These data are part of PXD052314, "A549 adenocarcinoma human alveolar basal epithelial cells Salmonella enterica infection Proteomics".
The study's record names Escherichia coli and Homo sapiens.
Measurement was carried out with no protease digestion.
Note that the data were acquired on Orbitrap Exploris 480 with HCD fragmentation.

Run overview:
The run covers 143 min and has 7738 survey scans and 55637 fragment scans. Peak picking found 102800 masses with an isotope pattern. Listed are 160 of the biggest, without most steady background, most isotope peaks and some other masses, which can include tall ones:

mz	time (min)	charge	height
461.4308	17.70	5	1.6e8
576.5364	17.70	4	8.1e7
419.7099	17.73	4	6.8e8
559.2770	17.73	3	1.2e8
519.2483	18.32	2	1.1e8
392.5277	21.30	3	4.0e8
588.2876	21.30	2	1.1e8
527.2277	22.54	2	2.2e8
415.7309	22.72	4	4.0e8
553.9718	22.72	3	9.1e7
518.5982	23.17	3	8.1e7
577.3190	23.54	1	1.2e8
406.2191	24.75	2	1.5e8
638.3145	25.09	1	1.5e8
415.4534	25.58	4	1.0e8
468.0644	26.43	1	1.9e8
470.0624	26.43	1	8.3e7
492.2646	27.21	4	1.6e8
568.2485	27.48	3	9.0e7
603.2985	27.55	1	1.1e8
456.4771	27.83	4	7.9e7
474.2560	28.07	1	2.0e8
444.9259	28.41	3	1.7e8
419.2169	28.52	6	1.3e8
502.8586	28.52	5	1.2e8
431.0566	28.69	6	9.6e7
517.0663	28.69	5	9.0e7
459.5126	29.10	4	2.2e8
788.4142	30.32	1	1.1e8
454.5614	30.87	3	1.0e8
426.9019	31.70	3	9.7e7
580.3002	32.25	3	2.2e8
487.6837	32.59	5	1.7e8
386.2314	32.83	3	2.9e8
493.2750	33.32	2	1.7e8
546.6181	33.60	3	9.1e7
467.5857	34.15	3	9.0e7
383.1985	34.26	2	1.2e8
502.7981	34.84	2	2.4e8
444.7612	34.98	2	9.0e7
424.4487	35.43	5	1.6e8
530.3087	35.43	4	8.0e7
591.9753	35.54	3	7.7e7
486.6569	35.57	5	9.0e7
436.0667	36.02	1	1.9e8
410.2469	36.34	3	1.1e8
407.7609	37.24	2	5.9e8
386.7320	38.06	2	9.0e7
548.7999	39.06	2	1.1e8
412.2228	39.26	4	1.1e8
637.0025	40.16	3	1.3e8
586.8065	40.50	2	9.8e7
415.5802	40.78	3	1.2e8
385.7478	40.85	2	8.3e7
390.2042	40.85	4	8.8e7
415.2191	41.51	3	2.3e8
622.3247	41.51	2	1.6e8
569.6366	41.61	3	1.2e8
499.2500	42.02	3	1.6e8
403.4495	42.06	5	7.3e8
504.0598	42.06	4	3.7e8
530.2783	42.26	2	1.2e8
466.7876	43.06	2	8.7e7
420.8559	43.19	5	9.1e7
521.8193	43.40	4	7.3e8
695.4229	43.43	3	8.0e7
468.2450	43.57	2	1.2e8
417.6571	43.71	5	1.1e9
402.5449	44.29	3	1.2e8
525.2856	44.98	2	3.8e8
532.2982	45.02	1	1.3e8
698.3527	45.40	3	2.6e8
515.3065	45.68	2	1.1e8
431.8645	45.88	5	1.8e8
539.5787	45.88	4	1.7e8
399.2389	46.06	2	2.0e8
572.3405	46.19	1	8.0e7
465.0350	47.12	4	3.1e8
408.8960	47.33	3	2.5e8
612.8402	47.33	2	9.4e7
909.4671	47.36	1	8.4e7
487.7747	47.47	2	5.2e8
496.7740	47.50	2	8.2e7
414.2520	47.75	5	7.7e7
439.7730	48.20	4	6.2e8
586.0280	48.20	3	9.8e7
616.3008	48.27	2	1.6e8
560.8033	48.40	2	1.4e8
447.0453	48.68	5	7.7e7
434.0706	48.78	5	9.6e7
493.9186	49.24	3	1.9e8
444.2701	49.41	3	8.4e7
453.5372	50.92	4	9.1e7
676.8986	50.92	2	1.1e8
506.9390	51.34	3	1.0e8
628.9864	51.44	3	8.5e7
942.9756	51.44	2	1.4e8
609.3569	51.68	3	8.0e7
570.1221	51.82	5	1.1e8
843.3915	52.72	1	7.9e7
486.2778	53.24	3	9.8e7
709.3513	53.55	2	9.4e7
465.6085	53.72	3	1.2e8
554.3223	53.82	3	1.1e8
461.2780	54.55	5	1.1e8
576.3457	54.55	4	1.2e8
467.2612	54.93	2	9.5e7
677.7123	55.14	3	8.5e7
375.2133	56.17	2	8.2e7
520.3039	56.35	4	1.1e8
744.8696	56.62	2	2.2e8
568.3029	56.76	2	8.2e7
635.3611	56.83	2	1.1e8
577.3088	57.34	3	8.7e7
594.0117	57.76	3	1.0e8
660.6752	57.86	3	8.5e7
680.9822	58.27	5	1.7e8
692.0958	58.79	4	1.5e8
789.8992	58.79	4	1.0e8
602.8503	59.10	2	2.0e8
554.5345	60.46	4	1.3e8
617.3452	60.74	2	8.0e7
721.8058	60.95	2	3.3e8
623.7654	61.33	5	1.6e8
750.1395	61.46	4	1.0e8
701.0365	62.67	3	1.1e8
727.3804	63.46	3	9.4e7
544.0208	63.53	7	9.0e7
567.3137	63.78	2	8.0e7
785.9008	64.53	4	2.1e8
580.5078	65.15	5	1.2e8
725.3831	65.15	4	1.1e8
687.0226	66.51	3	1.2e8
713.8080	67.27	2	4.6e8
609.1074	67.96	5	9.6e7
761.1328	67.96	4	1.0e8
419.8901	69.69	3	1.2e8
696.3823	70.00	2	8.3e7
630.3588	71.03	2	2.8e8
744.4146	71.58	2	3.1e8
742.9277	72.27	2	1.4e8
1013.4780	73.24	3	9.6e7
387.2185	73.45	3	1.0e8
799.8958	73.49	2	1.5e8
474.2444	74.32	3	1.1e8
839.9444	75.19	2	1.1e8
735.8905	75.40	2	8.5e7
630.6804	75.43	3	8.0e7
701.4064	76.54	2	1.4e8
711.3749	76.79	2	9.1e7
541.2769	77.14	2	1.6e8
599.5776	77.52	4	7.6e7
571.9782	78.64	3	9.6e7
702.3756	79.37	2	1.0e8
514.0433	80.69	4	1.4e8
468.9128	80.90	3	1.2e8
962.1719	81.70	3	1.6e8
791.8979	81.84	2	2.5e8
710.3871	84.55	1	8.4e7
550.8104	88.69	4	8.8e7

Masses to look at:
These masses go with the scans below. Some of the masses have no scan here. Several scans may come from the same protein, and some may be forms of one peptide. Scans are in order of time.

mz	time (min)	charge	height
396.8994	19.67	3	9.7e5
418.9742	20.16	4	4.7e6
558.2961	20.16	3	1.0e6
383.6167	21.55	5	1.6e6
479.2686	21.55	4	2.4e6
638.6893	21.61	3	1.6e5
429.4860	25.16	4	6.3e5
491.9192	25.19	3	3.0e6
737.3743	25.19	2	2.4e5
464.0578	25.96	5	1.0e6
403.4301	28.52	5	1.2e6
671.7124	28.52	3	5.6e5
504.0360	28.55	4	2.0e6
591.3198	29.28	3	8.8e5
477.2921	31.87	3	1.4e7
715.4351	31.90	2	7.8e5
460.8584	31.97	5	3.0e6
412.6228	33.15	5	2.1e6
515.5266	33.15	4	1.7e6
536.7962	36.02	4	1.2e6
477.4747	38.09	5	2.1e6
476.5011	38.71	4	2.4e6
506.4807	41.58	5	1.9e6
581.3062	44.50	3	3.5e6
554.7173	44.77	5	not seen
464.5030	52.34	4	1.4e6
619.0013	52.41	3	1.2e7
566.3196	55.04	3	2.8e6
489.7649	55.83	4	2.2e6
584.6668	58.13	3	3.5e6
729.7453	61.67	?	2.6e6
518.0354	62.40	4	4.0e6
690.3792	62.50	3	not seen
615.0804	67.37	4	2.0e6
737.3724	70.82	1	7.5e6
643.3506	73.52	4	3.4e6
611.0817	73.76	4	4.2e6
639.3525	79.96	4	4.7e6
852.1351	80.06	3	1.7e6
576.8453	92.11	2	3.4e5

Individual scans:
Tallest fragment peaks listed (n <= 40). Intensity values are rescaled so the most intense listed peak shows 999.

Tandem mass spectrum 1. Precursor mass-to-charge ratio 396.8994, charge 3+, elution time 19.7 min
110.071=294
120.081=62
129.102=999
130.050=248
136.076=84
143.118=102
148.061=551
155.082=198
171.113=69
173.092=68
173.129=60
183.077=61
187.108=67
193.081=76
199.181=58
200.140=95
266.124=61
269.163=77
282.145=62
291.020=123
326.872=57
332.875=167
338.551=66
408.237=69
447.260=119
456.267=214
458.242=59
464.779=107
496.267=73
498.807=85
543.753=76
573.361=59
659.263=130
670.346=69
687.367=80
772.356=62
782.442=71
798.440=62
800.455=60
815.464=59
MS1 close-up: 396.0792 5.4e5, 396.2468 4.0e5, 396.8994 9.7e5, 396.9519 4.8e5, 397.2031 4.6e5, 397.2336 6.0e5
Putative IDs:
* KKEETAKLIE [99%]
Explained peaks: 148.061 y1 | 573.361 y5 | 129.102 b2^2 | 687.367 b6 | 815.464 b7 | 408.237 b7^2 | 464.779 b8^2 | 130.050 y1-H2O | 458.242 y8-NH3^2 | 670.346 b6-NH3 | 798.440 b7-NH3 | 456.267 b8-NH3^2 | 155.082 int TA-H2O | 173.092 int TA | 200.140 int AK

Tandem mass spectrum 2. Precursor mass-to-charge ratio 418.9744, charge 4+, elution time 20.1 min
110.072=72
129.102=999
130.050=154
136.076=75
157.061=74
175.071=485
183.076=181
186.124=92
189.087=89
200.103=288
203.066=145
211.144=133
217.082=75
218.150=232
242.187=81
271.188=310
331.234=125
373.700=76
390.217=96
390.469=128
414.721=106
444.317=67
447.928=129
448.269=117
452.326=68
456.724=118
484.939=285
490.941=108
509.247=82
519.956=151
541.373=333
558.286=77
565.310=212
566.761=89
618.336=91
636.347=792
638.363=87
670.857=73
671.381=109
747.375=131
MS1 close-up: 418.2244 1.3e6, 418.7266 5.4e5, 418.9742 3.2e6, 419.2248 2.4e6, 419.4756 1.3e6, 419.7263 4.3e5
Putative IDs:
* DSEDKDKEGKPLLKA [99%]
Explained peaks: 218.150 y2 | 331.234 y3 | 444.317 y4 | 541.373 y5 | 271.188 y5^2 | 671.381 y12^2 | 447.928 y12^3 | 490.941 y13^3 | 519.956 y14^3 | 390.217 y14^4 | 203.066 b2 | 566.761 b10^2 | 175.071 a2 | 414.721 precursor-NH3^4 | 452.326 int KPLL | 390.469 y14^4 M+1

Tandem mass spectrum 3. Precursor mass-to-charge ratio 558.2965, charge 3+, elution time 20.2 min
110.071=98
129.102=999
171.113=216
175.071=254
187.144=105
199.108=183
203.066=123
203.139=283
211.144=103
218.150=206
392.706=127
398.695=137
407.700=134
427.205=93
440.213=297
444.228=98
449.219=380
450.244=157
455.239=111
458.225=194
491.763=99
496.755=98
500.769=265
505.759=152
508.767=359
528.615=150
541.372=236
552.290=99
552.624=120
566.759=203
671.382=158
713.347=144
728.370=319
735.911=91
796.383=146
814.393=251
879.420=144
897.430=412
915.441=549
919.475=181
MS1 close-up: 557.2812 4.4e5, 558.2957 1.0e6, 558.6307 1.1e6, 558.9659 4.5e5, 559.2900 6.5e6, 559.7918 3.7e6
The same neutral mass as scan 2, at another charge and at about the same time. Recurring here: that scan's b2, b10^2, y2 and y5.
Putative IDs:
* DSEDKDKEGKPLLKA [90%]
Explained peaks: 218.150 y2 | 541.372 y5 | 735.911 y13^2 | 203.066 b2 | 566.759 b10^2 | 728.370 b13^2 | 175.071 a2 | 552.290 precursor-H2O^3 | 552.624 precursor-NH3^3
Probably co-isolated: TPEEKQTTIA/2 at m/z 559.29, with 199.108 b2 | 203.139 y2 | 713.347 b6 | 814.393 b7 | 915.441 b8 | 919.475 y8

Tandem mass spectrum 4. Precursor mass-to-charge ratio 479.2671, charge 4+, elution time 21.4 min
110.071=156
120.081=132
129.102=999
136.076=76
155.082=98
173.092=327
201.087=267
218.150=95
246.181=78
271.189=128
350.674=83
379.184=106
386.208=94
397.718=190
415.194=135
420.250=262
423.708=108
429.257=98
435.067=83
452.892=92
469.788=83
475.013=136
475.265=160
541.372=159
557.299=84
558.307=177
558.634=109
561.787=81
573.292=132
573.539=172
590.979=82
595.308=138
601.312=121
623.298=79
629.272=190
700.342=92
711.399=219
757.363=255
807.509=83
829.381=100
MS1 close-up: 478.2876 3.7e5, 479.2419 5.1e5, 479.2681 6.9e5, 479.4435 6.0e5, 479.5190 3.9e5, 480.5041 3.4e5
Relative to scan 2, the neutral mass is about 241.17 Da heavier. Shared peaks include that scan's y2, y5 and y5^2.
Putative IDs:
* KLDSEDKDKEGKPLLKA [90%]
Explained peaks: 218.150 y2 | 541.372 y5 | 271.189 y5^2 | 558.307 y15^3 | 573.292 b5 | 623.298 b11^2 | 475.013 precursor-NH3^4 | 475.265 precursor-NH3^4 M+1

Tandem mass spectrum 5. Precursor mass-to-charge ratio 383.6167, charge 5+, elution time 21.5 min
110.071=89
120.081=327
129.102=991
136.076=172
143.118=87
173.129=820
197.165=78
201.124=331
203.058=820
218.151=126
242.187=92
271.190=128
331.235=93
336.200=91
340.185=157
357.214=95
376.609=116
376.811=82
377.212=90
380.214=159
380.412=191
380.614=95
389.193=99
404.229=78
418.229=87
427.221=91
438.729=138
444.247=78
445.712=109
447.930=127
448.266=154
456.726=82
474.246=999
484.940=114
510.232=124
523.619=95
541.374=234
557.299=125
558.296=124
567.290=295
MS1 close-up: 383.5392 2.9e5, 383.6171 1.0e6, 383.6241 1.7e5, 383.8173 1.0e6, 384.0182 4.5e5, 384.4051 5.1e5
Same neutral mass as scan 4, in a different charge state and at about the same time. Recurring here: that scan's y2, y5, y5^2 and y15^3.
Putative IDs:
* KLDSEDKDKEGKPLLKA [90%]
Explained peaks: 218.151 y2 | 331.235 y3 | 541.374 y5 | 271.190 y5^2 | 447.930 y12^3 | 558.296 y15^3 | 242.187 b2 | 357.214 b3 | 444.247 b4 | 201.124 y2-NH3 | 340.185 b3-NH3 | 427.221 b4-NH3 | 380.214 precursor-NH3^5 | 380.412 precursor-NH3^5 M+1 | 380.614 precursor-NH3^5 M+2 | 448.266 y12^3 M+1

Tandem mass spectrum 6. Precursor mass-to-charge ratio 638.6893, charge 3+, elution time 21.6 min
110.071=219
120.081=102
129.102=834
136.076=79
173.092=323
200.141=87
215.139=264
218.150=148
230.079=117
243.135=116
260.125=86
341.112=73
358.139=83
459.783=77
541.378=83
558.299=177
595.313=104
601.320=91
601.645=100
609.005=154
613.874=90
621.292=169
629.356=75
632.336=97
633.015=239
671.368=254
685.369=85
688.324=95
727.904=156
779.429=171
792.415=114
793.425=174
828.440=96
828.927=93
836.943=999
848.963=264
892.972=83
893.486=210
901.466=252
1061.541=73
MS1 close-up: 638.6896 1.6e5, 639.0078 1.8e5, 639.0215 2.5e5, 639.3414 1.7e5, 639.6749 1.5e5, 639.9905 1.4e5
The same neutral mass as scan 5, at another charge and at about the same time. Shared peaks include that scan's y2, y5 and y15^3.
Putative IDs:
* KLDSEDKDKEGKPLLKA [90%]
Explained peaks: 218.150 y2 | 541.378 y5 | 613.874 y11^2 | 779.429 y14^2 | 836.943 y15^2 | 558.299 y15^3 | 893.486 y16^2 | 688.324 b6 | 792.415 b14^2 | 848.963 b15^2 | 200.141 y2-H2O | 828.440 y15-NH3^2 | 633.015 precursor-NH3^3

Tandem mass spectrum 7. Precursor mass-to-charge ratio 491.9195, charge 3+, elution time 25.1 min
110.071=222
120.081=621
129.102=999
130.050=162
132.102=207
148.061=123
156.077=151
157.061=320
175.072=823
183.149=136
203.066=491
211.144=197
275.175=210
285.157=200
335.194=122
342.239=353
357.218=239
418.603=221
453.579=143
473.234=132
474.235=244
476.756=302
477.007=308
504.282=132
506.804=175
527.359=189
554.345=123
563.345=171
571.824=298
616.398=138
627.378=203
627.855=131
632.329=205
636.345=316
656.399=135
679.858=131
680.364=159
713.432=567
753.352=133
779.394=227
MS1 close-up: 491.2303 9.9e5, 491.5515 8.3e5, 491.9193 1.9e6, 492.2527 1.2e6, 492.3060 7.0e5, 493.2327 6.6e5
Relative to scan 3, the neutral mass is about 199.13 Da lighter. Recurring here: scan 3's b2. Shifted by that mass, divided by the ion's charge: that scan's y5 to 342.239 (y3 here), y13^2 to 636.345 (y11^2 here).
Putative IDs:
* DSEDKDKEGKPLL [99%]
Explained peaks: 132.102 y1 | 342.239 y3 | 527.359 y5 | 656.399 y6 | 571.824 y10^2 | 636.345 y11^2 | 679.858 y12^2 | 453.579 y12^3 | 203.066 b2 | 175.072 a2 | 680.364 y12^2 M+1

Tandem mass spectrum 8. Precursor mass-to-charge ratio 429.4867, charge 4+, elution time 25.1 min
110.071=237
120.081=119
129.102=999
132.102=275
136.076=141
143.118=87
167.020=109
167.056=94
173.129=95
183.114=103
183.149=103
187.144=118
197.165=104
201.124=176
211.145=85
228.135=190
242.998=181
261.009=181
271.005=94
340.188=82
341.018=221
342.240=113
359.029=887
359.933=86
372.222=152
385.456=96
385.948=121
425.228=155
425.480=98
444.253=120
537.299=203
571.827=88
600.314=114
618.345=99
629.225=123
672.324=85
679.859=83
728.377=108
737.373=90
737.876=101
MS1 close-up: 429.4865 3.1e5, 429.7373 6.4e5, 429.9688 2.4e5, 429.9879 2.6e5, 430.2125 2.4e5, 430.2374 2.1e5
Compared with scan 6, the neutral mass is about 199.13 Da lighter. Shifted by that mass, divided by the ion's charge: that scan's y5 to 342.240 (y3 here), y14^2 to 679.859 (y12^2 here), y15^2 to 737.373 (y13^2 here).
Putative IDs:
* KLDSEDKDKEGKPLL [90%]
Explained peaks: 132.102 y1 | 342.240 y3 | 571.827 y10^2 | 679.859 y12^2 | 737.373 y13^2 | 444.253 b4 | 728.377 y13-H2O^2 | 340.188 b3-NH3 | 425.228 precursor-NH3^4 | 425.480 precursor-NH3^4 M+1 | 737.876 y13^2 M+1

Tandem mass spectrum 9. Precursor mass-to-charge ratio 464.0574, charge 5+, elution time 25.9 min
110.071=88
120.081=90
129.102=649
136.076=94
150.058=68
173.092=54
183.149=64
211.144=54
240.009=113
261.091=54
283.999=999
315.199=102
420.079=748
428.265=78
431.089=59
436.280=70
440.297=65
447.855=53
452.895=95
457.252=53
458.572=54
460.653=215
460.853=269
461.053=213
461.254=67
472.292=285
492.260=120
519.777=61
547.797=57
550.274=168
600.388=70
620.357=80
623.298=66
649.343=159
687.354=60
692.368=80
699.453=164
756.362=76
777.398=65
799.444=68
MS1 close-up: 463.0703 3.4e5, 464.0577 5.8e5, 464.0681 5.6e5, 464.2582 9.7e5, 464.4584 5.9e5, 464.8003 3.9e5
Against scan 5, the neutral mass is about 402.20 Da heavier. Moved by the same mass, divided by the ion's charge: scan 5's y2 to 620.357 (y5 here), y5^2 to 472.292 (y8^2 here), y15^3 to 692.368 (y18^3 here).
Putative IDs:
* KLDSEDKDKEGKPLLKAVM(ox)R [90%]
Explained peaks: 492.260 y4 | 620.357 y5 | 472.292 y8^2 | 315.199 y8^3 | 692.368 y18^3 | 623.298 b11^2 | 687.354 b12^2 | 458.572 b12^3 | 428.265 y4-CH4SO | 440.297 y8-CH4SO^2 | 460.653 precursor-NH3^5 | 460.853 precursor-NH3^5 M+1 | 461.053 precursor-NH3^5 M+2 | 461.254 precursor-NH3^5 M+3

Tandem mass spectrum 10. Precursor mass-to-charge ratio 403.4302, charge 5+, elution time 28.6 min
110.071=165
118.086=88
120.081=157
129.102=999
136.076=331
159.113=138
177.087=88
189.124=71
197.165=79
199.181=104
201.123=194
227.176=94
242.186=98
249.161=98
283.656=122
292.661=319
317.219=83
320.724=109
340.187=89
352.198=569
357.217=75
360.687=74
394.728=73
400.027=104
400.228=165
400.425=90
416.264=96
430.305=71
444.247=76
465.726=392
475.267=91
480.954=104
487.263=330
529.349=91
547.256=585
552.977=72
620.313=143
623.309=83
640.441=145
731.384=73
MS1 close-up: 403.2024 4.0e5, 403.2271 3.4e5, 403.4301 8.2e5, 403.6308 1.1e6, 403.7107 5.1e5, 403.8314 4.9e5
Relative to scan 5, this peptide measures about 99.07 Da heavier. Recurring here: scan 5's b2, b3 and b4. Moved by the same mass, divided by the ion's charge: scan 5's y2 to 317.219 (y3 here), y3 to 430.305 (y4 here), y5 to 640.441 (y6 here), y5^2 to 320.724 (y6^2 here), y12^3 to 480.954 (y13^3 here).
Putative IDs:
* KLDSEDKDKEGKPLLKAV [99%]
Explained peaks: 118.086 y1 | 189.124 y2 | 317.219 y3 | 159.113 y3^2 | 430.305 y4 | 640.441 y6 | 320.724 y6^2 | 480.954 y13^3 | 552.977 y15^3 | 242.186 b2 | 357.217 b3 | 444.247 b4 | 623.309 b11^2 | 340.187 b3-NH3 | 400.027 precursor-NH3^5 | 400.228 precursor-NH3^5 M+1 | 400.425 precursor-NH3^5 M+2

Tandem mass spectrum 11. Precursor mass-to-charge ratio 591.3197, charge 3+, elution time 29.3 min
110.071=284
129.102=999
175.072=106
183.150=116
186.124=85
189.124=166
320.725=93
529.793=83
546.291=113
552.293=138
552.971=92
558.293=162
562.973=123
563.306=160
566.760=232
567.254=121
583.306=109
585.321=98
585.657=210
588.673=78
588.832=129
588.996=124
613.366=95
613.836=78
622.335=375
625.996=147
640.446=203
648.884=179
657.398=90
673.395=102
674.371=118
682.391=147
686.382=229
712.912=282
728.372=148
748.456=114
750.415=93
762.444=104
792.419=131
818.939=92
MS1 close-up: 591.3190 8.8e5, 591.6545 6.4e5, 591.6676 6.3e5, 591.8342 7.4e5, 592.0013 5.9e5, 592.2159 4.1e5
Compared with scan 2, this peptide measures about 99.07 Da heavier. Shared peaks include scan 2's b10^2. Shifted by that mass, divided by the ion's charge: scan 2's y5 to 640.446 (y6 here), y5^2 to 320.725 (y6^2 here).
Putative IDs:
* DSEDKDKEGKPLLKAV [60%]
* none of these [40%]
Explained peaks: 189.124 y2 | 640.446 y6 | 320.725 y6^2 | 566.760 b10^2 | 728.372 b13^2 | 792.419 b14^2 | 818.939 b15-H2O^2 | 175.072 a2 | 585.321 precursor-H2O^3

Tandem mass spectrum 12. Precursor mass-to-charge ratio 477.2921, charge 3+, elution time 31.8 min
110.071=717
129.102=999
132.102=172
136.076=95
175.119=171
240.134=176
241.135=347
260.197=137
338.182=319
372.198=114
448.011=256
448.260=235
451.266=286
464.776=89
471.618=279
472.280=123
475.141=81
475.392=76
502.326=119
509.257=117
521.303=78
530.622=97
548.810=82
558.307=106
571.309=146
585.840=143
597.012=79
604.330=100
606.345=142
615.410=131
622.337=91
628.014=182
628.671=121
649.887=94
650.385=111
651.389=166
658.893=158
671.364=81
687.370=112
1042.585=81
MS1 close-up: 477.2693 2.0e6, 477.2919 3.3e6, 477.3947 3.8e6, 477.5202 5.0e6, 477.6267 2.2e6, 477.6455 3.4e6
Compared with scan 1, the neutral mass is about 241.18 Da heavier. Shared peaks include that scan's b2^2, b6 and b8^2.
Putative IDs:
* KKEETAKLIEKL [99%]
Explained peaks: 132.102 y1 | 260.197 y2 | 502.326 y4 | 615.410 y5 | 651.389 y11^2 | 129.102 b2^2 | 687.370 b6 | 464.776 b8^2 | 585.840 b10^2 | 649.887 b11^2 | 471.618 precursor-NH3^3 | 650.385 b11^2 M+1

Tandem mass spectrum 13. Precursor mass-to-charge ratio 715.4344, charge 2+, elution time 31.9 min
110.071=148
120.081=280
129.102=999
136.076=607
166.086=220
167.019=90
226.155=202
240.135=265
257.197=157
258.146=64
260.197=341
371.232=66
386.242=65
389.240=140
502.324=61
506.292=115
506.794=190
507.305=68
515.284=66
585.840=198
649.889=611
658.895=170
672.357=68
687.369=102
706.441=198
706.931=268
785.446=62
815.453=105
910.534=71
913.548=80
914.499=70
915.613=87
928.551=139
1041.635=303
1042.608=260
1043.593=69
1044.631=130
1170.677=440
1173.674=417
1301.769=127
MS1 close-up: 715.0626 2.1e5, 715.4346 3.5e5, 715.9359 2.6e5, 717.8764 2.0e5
The same neutral mass as scan 12, at another charge and at about the same time. Shared peaks include scan 12's b6, b10^2, b11^2, y2 and y4.
Putative IDs:
* KKEETAKLIEKL [99%]
Explained peaks: 260.197 y2 | 389.240 y3 | 502.324 y4 | 1044.631 y9 | 1173.674 y10 | 1301.769 y11 | 257.197 b2 | 386.242 b3 | 515.284 b4 | 687.369 b6 | 928.551 b8 | 1041.635 b9 | 1170.677 b10 | 585.840 b10^2 | 649.889 b11^2 | 371.232 y3-H2O | 910.534 b8-H2O | 706.931 precursor-NH3^2 | 240.135 int KE-H2O | 258.146 int KE

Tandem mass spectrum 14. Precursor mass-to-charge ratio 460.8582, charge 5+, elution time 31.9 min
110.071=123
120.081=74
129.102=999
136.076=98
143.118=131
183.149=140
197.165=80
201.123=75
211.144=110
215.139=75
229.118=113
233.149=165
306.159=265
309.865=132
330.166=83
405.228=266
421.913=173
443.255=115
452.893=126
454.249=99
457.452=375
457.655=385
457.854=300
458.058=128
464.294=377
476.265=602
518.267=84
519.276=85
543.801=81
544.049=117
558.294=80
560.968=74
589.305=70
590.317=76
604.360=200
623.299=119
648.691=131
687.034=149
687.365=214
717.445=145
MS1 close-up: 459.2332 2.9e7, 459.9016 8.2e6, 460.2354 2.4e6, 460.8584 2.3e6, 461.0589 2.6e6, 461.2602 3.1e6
Compared with scan 9, this peptide measures about 16.00 Da lighter. Shared peaks include scan 9's b11^2. Moved by the same mass, divided by the ion's charge: scan 9's y4 to 476.265, y5 to 604.360, y8^2 to 464.294, y8^3 to 309.865, y18^3 to 687.034.
Putative IDs:
* KLDSEDKDKEGKPLLKAVMR [90%]
Explained peaks: 306.159 y2 | 405.228 y3 | 476.265 y4 | 604.360 y5 | 717.445 y6 | 464.294 y8^2 | 309.865 y8^3 | 648.691 y17^3 | 687.034 y18^3 | 623.299 b11^2 | 457.452 precursor-NH3^5 | 457.655 precursor-NH3^5 M+1 | 457.854 precursor-NH3^5 M+2 | 458.058 precursor-NH3^5 M+3 | 687.365 y18^3 M+1

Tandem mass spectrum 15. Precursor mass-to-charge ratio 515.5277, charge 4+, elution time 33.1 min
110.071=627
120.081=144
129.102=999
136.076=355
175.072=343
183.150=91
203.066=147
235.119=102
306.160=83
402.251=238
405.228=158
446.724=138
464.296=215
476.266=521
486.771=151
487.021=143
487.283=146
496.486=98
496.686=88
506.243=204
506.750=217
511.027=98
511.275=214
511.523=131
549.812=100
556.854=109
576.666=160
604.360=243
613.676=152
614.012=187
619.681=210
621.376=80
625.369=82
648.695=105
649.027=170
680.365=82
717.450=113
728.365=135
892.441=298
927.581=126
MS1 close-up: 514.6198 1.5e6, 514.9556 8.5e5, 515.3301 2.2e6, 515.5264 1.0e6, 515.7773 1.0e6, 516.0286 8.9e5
Compared with scan 14, this peptide measures about 241.17 Da lighter. Recurring here: scan 14's y2, y3, y4, y5, y6, y8^2 and y17^3.
Putative IDs:
* DSEDKDKEGKPLLKAVMR [99%]
Explained peaks: 306.160 y2 | 405.228 y3 | 476.266 y4 | 604.360 y5 | 717.450 y6 | 927.581 y8 | 464.296 y8^2 | 556.854 y10^2 | 621.376 y11^2 | 576.666 y15^3 | 619.681 y16^3 | 648.695 y17^3 | 486.771 y17^4 | 203.066 b2 | 728.365 b13^2 | 175.072 a2 | 511.027 precursor-H2O^4 | 511.275 precursor-NH3^4 | 487.021 y17^4 M+1 | 511.523 precursor-NH3^4 M+1 | 649.027 y17^3 M+1

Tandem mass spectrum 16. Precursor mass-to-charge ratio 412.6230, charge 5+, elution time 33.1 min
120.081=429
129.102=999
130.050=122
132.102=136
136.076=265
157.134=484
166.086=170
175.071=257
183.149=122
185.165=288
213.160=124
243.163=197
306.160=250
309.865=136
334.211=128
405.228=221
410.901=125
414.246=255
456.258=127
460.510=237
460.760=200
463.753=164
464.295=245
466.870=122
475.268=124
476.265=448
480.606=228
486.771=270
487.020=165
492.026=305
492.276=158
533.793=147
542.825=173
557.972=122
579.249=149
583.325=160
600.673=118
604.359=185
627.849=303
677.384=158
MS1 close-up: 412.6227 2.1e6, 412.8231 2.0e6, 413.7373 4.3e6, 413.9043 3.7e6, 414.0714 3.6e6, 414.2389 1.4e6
The same neutral mass as scan 15, in a different charge state and at about the same time. The peaks in common include scan 15's y2, y3, y4, y5 and y8^2.
Putative IDs:
* DSEDKDKEGKPLLKAVMR [90%]
Explained peaks: 306.160 y2 | 405.228 y3 | 476.265 y4 | 604.359 y5 | 464.295 y8^2 | 309.865 y8^3 | 175.071 a2

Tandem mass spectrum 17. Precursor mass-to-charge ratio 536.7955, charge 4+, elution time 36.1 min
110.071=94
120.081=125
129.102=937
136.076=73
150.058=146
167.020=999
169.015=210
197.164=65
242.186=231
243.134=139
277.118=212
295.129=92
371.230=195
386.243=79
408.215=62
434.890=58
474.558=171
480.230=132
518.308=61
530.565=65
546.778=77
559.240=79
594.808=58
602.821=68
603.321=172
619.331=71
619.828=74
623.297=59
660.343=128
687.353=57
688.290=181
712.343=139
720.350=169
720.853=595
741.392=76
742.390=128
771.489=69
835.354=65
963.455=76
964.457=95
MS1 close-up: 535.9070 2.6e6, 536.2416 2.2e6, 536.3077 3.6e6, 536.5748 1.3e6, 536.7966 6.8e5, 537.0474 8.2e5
Against scan 10, the neutral mass is about 131.04 Da heavier. Recurring here: that scan's b2 and b11^2. Shifted by that mass, divided by the ion's charge: that scan's y6 to 771.489 (y7 here), y6^2 to 386.243 (y7^2 here).
Putative IDs:
* KLDSEDKDKEGKPLLKAVM [60%]
* none of these [40%]
Explained peaks: 150.058 y1 | 771.489 y7 | 386.243 y7^2 | 242.186 b2 | 623.297 b11^2 | 687.353 b12^2

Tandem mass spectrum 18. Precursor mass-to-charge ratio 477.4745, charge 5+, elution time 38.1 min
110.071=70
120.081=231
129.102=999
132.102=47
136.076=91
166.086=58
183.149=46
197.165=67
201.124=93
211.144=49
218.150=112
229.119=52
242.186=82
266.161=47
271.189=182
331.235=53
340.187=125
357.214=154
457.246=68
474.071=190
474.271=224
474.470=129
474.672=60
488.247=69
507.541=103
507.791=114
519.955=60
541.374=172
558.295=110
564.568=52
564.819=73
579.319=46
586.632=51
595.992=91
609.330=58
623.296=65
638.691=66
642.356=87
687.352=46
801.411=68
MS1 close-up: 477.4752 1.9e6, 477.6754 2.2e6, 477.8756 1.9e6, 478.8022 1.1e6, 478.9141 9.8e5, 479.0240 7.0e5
Against scan 5, this peptide measures about 469.29 Da heavier. Recurring here: scan 5's b2, b3, y2, y3, y5, y5^2 and y15^3.
Putative IDs:
* KLDIKLDSEDKDKEGKPLLKA [90%]
Explained peaks: 218.150 y2 | 331.235 y3 | 541.374 y5 | 271.189 y5^2 | 519.955 y14^3 | 558.295 y15^3 | 595.992 y16^3 | 638.691 y17^3 | 242.186 b2 | 357.214 b3 | 201.124 y2-NH3 | 340.187 b3-NH3 | 474.071 precursor-NH3^5 | 474.271 precursor-NH3^5 M+1 | 474.470 precursor-NH3^5 M+2 | 474.672 precursor-NH3^5 M+3

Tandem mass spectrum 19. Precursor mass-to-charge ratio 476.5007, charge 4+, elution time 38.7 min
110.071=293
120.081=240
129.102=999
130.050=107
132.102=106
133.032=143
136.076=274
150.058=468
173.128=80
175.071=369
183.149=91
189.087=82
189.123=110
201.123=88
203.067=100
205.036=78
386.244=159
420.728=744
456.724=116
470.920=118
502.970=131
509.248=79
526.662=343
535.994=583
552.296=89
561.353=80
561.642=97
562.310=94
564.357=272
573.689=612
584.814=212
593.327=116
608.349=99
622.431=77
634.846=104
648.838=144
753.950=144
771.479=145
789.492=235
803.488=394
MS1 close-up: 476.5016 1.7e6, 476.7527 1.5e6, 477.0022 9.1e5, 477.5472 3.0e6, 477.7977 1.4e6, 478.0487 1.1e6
Relative to scan 15, this peptide measures about 156.11 Da lighter. The peaks in common include that scan's b2. Moved by the same mass, divided by the ion's charge: scan 15's y8 to 771.479 (y7 here), y8^2 to 386.244 (y7^2 here).
Putative IDs:
* DSEDKDKEGKPLLKAVM [90%]
Explained peaks: 150.058 y1 | 771.479 y7 | 386.244 y7^2 | 203.067 b2 | 552.296 b15^3 | 175.071 a2

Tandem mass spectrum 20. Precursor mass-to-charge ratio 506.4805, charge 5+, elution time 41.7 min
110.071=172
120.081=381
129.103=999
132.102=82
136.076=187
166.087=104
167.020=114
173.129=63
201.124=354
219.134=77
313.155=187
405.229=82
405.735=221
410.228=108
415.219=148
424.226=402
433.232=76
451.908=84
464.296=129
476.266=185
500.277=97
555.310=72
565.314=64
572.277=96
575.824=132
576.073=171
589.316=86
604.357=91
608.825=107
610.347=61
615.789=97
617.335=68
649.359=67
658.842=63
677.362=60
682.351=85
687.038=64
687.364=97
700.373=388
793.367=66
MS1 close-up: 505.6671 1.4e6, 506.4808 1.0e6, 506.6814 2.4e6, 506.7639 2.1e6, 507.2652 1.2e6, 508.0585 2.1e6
Relative to scan 14, this peptide measures about 228.11 Da heavier. The peaks in common include scan 14's y3, y4, y5, y8^2 and y18^3.
Putative IDs:
* DIKLDSEDKDKEGKPLLKAVMR [60%]
* none of these [40%]
Explained peaks: 405.229 y3 | 476.266 y4 | 604.357 y5 | 464.296 y8^2 | 687.038 y18^3 | 201.124 a2

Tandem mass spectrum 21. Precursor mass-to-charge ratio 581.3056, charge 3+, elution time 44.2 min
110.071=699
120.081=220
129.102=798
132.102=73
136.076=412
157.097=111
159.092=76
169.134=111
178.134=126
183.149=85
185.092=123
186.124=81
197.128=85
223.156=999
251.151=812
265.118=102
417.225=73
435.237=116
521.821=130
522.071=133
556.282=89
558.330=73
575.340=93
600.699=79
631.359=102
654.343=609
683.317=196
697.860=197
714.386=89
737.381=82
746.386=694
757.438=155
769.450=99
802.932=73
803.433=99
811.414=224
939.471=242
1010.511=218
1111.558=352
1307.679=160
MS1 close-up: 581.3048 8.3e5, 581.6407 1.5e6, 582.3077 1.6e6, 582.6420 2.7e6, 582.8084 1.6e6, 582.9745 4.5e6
Putative IDs:
* HLPSPVTAQKYRCEL [99%]
Explained peaks: 132.102 y1 | 683.317 y5 | 811.414 y6 | 939.471 y7 | 1010.511 y8 | 1111.558 y9 | 556.282 y9^2 | 1307.679 y11 | 654.343 y11^2 | 697.860 y12^2 | 746.386 y13^2 | 802.932 y14^2 | 251.151 b2 | 435.237 b4 | 631.359 b6 | 737.381 y13-H2O^2 | 417.225 b4-H2O | 223.156 a2 | 157.097 int PS-CO | 169.134 int PV-CO | 185.092 int PS | 197.128 int PV | 110.071 imm(H) | 136.076 imm(Y) | 803.433 y14^2 M+1

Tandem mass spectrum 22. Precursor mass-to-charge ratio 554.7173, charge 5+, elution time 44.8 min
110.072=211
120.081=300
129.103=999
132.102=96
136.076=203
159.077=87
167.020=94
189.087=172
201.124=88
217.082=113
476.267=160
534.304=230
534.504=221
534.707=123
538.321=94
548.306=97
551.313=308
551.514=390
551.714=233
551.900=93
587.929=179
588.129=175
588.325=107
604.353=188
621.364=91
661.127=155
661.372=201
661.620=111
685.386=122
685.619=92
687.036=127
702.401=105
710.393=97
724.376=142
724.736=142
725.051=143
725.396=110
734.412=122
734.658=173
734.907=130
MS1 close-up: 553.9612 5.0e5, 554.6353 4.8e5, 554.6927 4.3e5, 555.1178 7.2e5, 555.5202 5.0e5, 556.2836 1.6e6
Against scan 18, this peptide measures about 386.21 Da heavier. Moved by the same mass, divided by the ion's charge: that scan's y2 to 604.353 (y5 here), y15^3 to 687.036 (y18^3 here), y16^3 to 724.736 (y19^3 here).
Putative IDs:
* KLDIKLDSEDKDKEGKPLLKAVMR [90%]
Explained peaks: 476.267 y4 | 604.353 y5 | 621.364 y11^2 | 538.321 y14^3 | 687.036 y18^3 | 724.736 y19^3 | 734.412 y13-NH3^2 | 551.313 precursor-NH3^5 | 551.514 precursor-NH3^5 M+1 | 551.714 precursor-NH3^5 M+2 | 734.907 y13-NH3^2 M+1

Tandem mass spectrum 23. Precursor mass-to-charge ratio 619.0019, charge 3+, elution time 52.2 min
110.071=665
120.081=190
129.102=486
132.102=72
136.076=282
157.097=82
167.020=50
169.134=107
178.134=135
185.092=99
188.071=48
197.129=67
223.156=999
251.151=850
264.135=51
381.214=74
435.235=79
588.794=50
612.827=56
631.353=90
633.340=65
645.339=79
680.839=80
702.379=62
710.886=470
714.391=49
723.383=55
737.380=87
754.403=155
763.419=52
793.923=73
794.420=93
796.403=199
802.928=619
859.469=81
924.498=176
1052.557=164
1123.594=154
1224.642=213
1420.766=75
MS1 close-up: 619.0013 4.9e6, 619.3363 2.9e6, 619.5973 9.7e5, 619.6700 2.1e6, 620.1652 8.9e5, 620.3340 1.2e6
Relative to scan 21, this peptide measures about 113.09 Da heavier. Recurring here: scan 21's b2, b4, b6 and y1. Moved by the same mass: scan 21's y5 to 796.403 (y6 here), y6 to 924.498 (y7 here), y7 to 1052.557 (y8 here), y8 to 1123.594 (y9 here), y9 to 1224.642 (y10 here).
Putative IDs:
* HLPSPVTAQKYRCELL [99%]
Explained peaks: 132.102 y1 | 633.340 y5 | 796.403 y6 | 924.498 y7 | 1052.557 y8 | 1123.594 y9 | 1224.642 y10 | 612.827 y10^2 | 1420.766 y12 | 710.886 y12^2 | 754.403 y13^2 | 802.928 y14^2 | 859.469 y15^2 | 251.151 b2 | 435.235 b4 | 631.353 b6 | 702.379 y12-NH3^2 | 793.923 y14-H2O^2 | 794.420 y14-NH3^2 | 714.391 b7-H2O | 223.156 a2 | 157.097 int PS-CO | 169.134 int PV-CO | 185.092 int PS | 197.129 int PV | 381.214 int PSPV | 110.071 imm(H) | 136.076 imm(Y)

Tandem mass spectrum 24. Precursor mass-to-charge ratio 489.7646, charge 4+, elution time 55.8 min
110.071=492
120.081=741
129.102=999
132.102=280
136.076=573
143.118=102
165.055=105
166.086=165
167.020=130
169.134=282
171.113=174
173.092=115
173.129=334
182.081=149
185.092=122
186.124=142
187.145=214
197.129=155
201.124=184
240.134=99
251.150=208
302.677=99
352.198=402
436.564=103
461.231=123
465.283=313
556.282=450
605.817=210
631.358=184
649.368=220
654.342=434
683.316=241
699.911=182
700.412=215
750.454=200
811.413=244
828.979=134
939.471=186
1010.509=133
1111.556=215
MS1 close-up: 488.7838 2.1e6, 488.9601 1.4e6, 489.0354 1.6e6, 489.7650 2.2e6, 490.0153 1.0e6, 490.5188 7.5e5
Compared with scan 21, the neutral mass is about 214.13 Da heavier. The peaks in common include that scan's y1, y5, y6, y7, y8, y9, y9^2 and y11^2. Moved by the same mass: that scan's b2 to 465.283 (b4 here), b4 to 649.368 (b6 here).
Putative IDs:
* TIHLPSPVTAQKYRCEL [99%]
Explained peaks: 132.102 y1 | 683.316 y5 | 811.413 y6 | 939.471 y7 | 1010.509 y8 | 1111.556 y9 | 556.282 y9^2 | 605.817 y10^2 | 654.342 y11^2 | 436.564 y11^3 | 352.198 b3 | 465.283 b4 | 649.368 b6 | 461.231 y7-H2O^2 | 197.129 b2-H2O | 631.358 b6-H2O | 187.145 a2 | 173.092 int TA | 173.129 int VT-CO | 185.092 int PS | 201.124 int VT | 251.150 int IH | 110.071 imm(H) | 136.076 imm(Y)

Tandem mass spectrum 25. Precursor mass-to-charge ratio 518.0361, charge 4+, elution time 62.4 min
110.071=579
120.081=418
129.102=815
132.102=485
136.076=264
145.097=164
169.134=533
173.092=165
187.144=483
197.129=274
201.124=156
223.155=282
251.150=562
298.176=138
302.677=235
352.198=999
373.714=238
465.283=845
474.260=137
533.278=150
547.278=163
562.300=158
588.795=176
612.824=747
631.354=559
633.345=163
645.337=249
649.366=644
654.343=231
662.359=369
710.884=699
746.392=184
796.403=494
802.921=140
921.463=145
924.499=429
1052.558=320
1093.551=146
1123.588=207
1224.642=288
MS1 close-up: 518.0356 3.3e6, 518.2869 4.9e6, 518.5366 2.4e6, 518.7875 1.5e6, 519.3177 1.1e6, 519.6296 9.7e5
Relative to scan 24, the neutral mass is about 113.09 Da heavier. Recurring here: that scan's b3, b4, b6 and y1. Moved by the same mass: that scan's y5 to 796.403 (y6 here), y6 to 924.499 (y7 here), y7 to 1052.558 (y8 here), y8 to 1123.588 (y9 here), y9 to 1224.642 (y10 here).
Putative IDs:
* TIHLPSPVTAQKYRCELL [99%]
Explained peaks: 132.102 y1 | 633.345 y5 | 796.403 y6 | 924.499 y7 | 1052.558 y8 | 1123.588 y9 | 562.300 y9^2 | 1224.642 y10 | 612.824 y10^2 | 662.359 y11^2 | 710.884 y12^2 | 474.260 y12^3 | 802.921 y14^2 | 352.198 b3 | 465.283 b4 | 649.366 b6 | 373.714 b7^2 | 197.129 b2-H2O | 631.354 b6-H2O | 187.144 a2 | 145.097 int TA-CO | 173.092 int TA | 201.124 int VT | 223.155 int IH-CO | 251.150 int IH | 298.176 int LPS | 110.071 imm(H) | 136.076 imm(Y)

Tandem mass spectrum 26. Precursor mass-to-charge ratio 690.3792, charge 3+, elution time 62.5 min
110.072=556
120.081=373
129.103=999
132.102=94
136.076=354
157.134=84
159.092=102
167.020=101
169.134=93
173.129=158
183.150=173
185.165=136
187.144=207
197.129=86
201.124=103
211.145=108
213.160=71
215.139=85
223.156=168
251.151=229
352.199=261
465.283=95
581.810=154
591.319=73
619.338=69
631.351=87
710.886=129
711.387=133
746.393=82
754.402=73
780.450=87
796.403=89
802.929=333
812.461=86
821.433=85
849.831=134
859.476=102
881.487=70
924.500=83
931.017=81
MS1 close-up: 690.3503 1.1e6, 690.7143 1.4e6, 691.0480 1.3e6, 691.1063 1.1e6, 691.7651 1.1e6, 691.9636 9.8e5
Same neutral mass as scan 25, in a different charge state and at about the same time. Shared peaks include scan 25's b3, b4, y1, y6, y7, y12^2 and y14^2.
Putative IDs:
* TIHLPSPVTAQKYRCELL [90%]
Explained peaks: 132.102 y1 | 796.403 y6 | 924.500 y7 | 710.886 y12^2 | 754.402 y13^2 | 802.929 y14^2 | 859.476 y15^2 | 215.139 b2 | 352.199 b3 | 465.283 b4 | 197.129 b2-H2O | 187.144 a2 | 110.072 imm(H) | 136.076 imm(Y) | 711.387 y12^2 M+1

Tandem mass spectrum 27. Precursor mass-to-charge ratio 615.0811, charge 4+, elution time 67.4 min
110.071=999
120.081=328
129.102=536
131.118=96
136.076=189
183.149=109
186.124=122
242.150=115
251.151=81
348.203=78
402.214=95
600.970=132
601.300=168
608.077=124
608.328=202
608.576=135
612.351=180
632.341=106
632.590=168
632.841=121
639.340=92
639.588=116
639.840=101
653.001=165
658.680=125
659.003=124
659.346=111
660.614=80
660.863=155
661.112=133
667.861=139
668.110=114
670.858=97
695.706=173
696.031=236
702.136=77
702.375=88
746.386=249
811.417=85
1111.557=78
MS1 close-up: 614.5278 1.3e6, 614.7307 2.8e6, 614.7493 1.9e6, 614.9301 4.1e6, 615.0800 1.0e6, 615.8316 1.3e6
Against scan 21, the neutral mass is about 715.40 Da heavier. Shared peaks include that scan's y6, y9 and y13^2.
Putative IDs:
* LQM(ox)ITIHLPSPVTAQKYRCEL [60%]
* none of these [40%]
Explained peaks: 811.417 y6 | 1111.557 y9 | 746.386 y13^2 | 242.150 b2 | 348.203 int HLP | 110.071 imm(H) | 136.076 imm(Y)

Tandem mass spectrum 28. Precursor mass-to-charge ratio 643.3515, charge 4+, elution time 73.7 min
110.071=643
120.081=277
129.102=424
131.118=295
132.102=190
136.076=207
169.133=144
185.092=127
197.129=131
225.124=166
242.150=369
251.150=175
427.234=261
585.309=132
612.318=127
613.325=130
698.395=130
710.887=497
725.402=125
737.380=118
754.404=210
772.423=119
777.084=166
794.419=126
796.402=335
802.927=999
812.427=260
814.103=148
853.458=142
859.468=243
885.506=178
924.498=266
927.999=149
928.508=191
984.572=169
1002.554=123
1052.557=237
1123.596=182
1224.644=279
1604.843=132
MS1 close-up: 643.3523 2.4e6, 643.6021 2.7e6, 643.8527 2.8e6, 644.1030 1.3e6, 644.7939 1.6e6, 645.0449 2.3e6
Against scan 26, the neutral mass is about 501.26 Da heavier. Shared peaks include that scan's y1, y6, y7, y12^2, y13^2, y14^2 and y15^2. Moved by the same mass: that scan's b3 to 853.458 (b7 here).
Putative IDs:
* LQM(ox)ITIHLPSPVTAQKYRCELL [99%]
Explained peaks: 132.102 y1 | 796.402 y6 | 924.498 y7 | 1052.557 y8 | 1123.596 y9 | 1224.644 y10 | 710.887 y12^2 | 754.404 y13^2 | 1604.843 y14 | 802.927 y14^2 | 859.468 y15^2 | 927.999 y16^2 | 777.084 y20^3 | 242.150 b2 | 853.458 b7 | 427.234 b7^2 | 794.419 y14-NH3^2 | 225.124 b2-NH3 | 585.309 b5-H2O | 698.395 b6-H2O | 169.133 int PV-CO | 185.092 int PS | 197.129 int PV | 251.150 int IH | 110.071 imm(H) | 136.076 imm(Y) | 928.508 y16^2 M+1

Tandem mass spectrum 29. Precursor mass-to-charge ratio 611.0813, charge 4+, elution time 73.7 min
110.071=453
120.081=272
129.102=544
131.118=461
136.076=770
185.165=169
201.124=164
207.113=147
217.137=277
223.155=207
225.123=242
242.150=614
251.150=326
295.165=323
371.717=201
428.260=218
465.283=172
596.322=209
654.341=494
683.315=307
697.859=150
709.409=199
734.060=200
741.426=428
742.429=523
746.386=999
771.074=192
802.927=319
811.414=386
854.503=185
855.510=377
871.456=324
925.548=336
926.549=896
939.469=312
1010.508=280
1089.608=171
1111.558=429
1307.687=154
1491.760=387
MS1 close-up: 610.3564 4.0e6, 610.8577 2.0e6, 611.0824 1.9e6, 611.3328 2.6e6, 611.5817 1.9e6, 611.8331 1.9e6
Relative to scan 24, this peptide measures about 485.27 Da heavier. Recurring here: that scan's y5, y6, y7, y8, y9 and y11^2.
Putative IDs:
* LQMITIHLPSPVTAQKYRCEL [99%]
Explained peaks: 683.315 y5 | 811.414 y6 | 939.469 y7 | 1010.508 y8 | 1111.558 y9 | 1307.687 y11 | 654.341 y11^2 | 697.859 y12^2 | 1491.760 y13 | 746.386 y13^2 | 802.927 y14^2 | 871.456 y15^2 | 734.060 y19^3 | 242.150 b2 | 225.123 b2-NH3 | 201.124 int VT | 223.155 int IH-CO | 251.150 int IH | 465.283 int ITIH | 110.071 imm(H) | 136.076 imm(Y)

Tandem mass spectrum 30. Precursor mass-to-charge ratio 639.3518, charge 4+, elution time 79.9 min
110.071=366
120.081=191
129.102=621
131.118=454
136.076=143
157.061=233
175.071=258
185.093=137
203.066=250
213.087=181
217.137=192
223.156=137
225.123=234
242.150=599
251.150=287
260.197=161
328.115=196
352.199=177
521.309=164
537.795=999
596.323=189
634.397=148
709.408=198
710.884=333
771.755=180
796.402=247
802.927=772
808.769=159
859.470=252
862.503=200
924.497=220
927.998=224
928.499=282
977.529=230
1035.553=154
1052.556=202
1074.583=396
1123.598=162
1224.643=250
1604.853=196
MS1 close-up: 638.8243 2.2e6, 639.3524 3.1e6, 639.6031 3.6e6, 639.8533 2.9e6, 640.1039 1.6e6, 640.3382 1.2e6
Compared with scan 28, this peptide measures about 16.00 Da lighter. Shared peaks include scan 28's y8, y9, y10, y12^2, y14, y14^2, y15^2 and y16^2. Shifted by that mass, divided by the ion's charge: scan 28's y20^3 to 771.755.
Putative IDs:
* LQMITIHLPSPVTAQKYRCELL [90%]
Explained peaks: 796.402 y6 | 924.497 y7 | 1052.556 y8 | 1123.598 y9 | 1224.643 y10 | 710.884 y12^2 | 1604.853 y14 | 802.927 y14^2 | 859.470 y15^2 | 927.998 y16^2 | 771.755 y20^3 | 242.150 b2 | 225.123 b2-NH3 | 352.199 int TIH | 110.071 imm(H) | 136.076 imm(Y) | 928.499 y16^2 M+1
Probably co-isolated: SDPDDLLNFKL/2 at m/z 638.82, with 203.066 b2 | 260.197 y2 | 521.309 y4 | 862.503 y7 | 977.529 y8 | 1074.583 y9

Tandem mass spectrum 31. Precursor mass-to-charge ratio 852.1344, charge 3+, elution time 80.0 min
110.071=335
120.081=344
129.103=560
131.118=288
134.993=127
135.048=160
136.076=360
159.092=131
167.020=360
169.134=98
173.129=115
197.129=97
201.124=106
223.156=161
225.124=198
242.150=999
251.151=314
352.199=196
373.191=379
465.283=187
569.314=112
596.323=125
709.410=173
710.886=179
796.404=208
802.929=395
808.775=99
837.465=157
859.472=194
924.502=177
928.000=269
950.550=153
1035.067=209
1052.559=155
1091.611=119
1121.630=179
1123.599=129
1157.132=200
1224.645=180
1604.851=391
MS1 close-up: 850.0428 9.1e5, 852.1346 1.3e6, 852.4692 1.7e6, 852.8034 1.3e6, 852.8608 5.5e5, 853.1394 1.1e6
Same neutral mass as scan 30, at another charge and at about the same time. Recurring here: scan 30's y8, y9, y10, y12^2, y14, y14^2, y15^2 and y16^2.
Putative IDs:
* LQMITIHLPSPVTAQKYRCELL [99%]
Explained peaks: 796.404 y6 | 924.502 y7 | 1052.559 y8 | 1123.599 y9 | 1224.645 y10 | 710.886 y12^2 | 1604.851 y14 | 802.929 y14^2 | 859.472 y15^2 | 928.000 y16^2 | 1035.067 y18^2 | 1091.611 y19^2 | 1157.132 y20^2 | 242.150 b2 | 373.191 b3 | 837.465 b7 | 950.550 b8 | 225.124 b2-NH3 | 569.314 b5-H2O | 169.134 int PV-CO | 173.129 int VT-CO | 197.129 int PV | 201.124 int VT | 223.156 int IH-CO | 251.151 int IH | 352.199 int TIH | 465.283 int ITIH | 110.071 imm(H) | 136.076 imm(Y)

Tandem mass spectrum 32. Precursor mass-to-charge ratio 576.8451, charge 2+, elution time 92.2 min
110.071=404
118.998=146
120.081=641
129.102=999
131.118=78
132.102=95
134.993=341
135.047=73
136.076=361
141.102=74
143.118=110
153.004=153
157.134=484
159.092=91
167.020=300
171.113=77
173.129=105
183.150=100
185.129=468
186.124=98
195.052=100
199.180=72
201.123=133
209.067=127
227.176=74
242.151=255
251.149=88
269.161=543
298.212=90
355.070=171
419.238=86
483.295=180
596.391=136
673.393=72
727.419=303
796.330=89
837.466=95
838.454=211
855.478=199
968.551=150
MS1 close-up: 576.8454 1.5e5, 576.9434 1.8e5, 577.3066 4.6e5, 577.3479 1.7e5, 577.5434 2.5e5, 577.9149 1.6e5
Putative IDs:
* ALLQMITIHL [99%]
Explained peaks: 132.102 y1 | 269.161 y2 | 483.295 y4 | 727.419 y6 | 855.478 y7 | 968.551 y8 | 185.129 b2 | 298.212 b3 | 251.149 y2-H2O | 837.466 y7-H2O | 838.454 y7-NH3 | 419.238 y7-H2O^2 | 157.134 a2 | 110.071 imm(H)

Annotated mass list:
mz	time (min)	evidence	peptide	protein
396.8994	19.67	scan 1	KKEETAKLIE	EEF2
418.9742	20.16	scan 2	DSEDKDKEGKPLLKA	EEF2
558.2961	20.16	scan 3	DSEDKDKEGKPLLKA	EEF2
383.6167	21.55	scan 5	KLDSEDKDKEGKPLLKA	EEF2
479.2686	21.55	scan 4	KLDSEDKDKEGKPLLKA	EEF2
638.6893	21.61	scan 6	KLDSEDKDKEGKPLLKA	EEF2
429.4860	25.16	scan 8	KLDSEDKDKEGKPLL	EEF2
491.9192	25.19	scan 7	DSEDKDKEGKPLL	EEF2
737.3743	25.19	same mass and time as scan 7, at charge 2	DSEDKDKEGKPLL	EEF2
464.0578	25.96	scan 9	KLDSEDKDKEGKPLLKAVM(ox)R	EEF2
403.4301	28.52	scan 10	KLDSEDKDKEGKPLLKAV	EEF2
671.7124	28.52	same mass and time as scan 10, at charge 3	KLDSEDKDKEGKPLLKAV	EEF2
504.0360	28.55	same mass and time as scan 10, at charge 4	KLDSEDKDKEGKPLLKAV	EEF2
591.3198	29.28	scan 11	DSEDKDKEGKPLLKAV (uncertain)	EEF2, if the peptide is right
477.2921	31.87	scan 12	KKEETAKLIEKL	EEF2
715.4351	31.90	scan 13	KKEETAKLIEKL	EEF2
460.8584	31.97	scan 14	KLDSEDKDKEGKPLLKAVMR	EEF2
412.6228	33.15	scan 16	DSEDKDKEGKPLLKAVMR	EEF2
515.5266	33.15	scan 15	DSEDKDKEGKPLLKAVMR	EEF2
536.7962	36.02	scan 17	KLDSEDKDKEGKPLLKAVM (uncertain)	EEF2, if the peptide is right
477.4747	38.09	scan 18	KLDIKLDSEDKDKEGKPLLKA	EEF2
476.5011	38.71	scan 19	DSEDKDKEGKPLLKAVM	EEF2
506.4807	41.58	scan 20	DIKLDSEDKDKEGKPLLKAVMR (uncertain)	EEF2, if the peptide is right
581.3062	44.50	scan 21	HLPSPVTAQKYRCEL	EEF2
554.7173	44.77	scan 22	KLDIKLDSEDKDKEGKPLLKAVMR	EEF2
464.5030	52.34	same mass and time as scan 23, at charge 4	HLPSPVTAQKYRCELL	EEF2
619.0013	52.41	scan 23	HLPSPVTAQKYRCELL	EEF2
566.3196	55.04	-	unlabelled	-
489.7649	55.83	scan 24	TIHLPSPVTAQKYRCEL	EEF2
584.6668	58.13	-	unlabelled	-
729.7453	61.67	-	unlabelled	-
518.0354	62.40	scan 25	TIHLPSPVTAQKYRCELL	EEF2
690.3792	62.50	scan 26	TIHLPSPVTAQKYRCELL	EEF2
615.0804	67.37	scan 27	LQM(ox)ITIHLPSPVTAQKYRCEL (uncertain)	EEF2, if the peptide is right
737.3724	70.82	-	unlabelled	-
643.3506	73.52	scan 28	LQM(ox)ITIHLPSPVTAQKYRCELL	EEF2
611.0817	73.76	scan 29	LQMITIHLPSPVTAQKYRCEL	EEF2
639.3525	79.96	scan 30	LQMITIHLPSPVTAQKYRCELL	EEF2
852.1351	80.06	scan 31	LQMITIHLPSPVTAQKYRCELL	EEF2
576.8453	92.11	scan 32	ALLQMITIHL	EEF2

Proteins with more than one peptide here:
- Scans 1, 2, 3, 4, 5, 6, 7, 8, 9, 10, 12, 13, 14, 15, 16, 18, 19, 21, 22, 23, 24, 25, 26, 28, 29, 30, 31 and 32: 19 peptides of Elongation factor 2 (EEF2, P13639). These scans cover residues 308-341 and 349-372 of its 858 residues. Scans 11, 17, 20 and 27 may belong here too.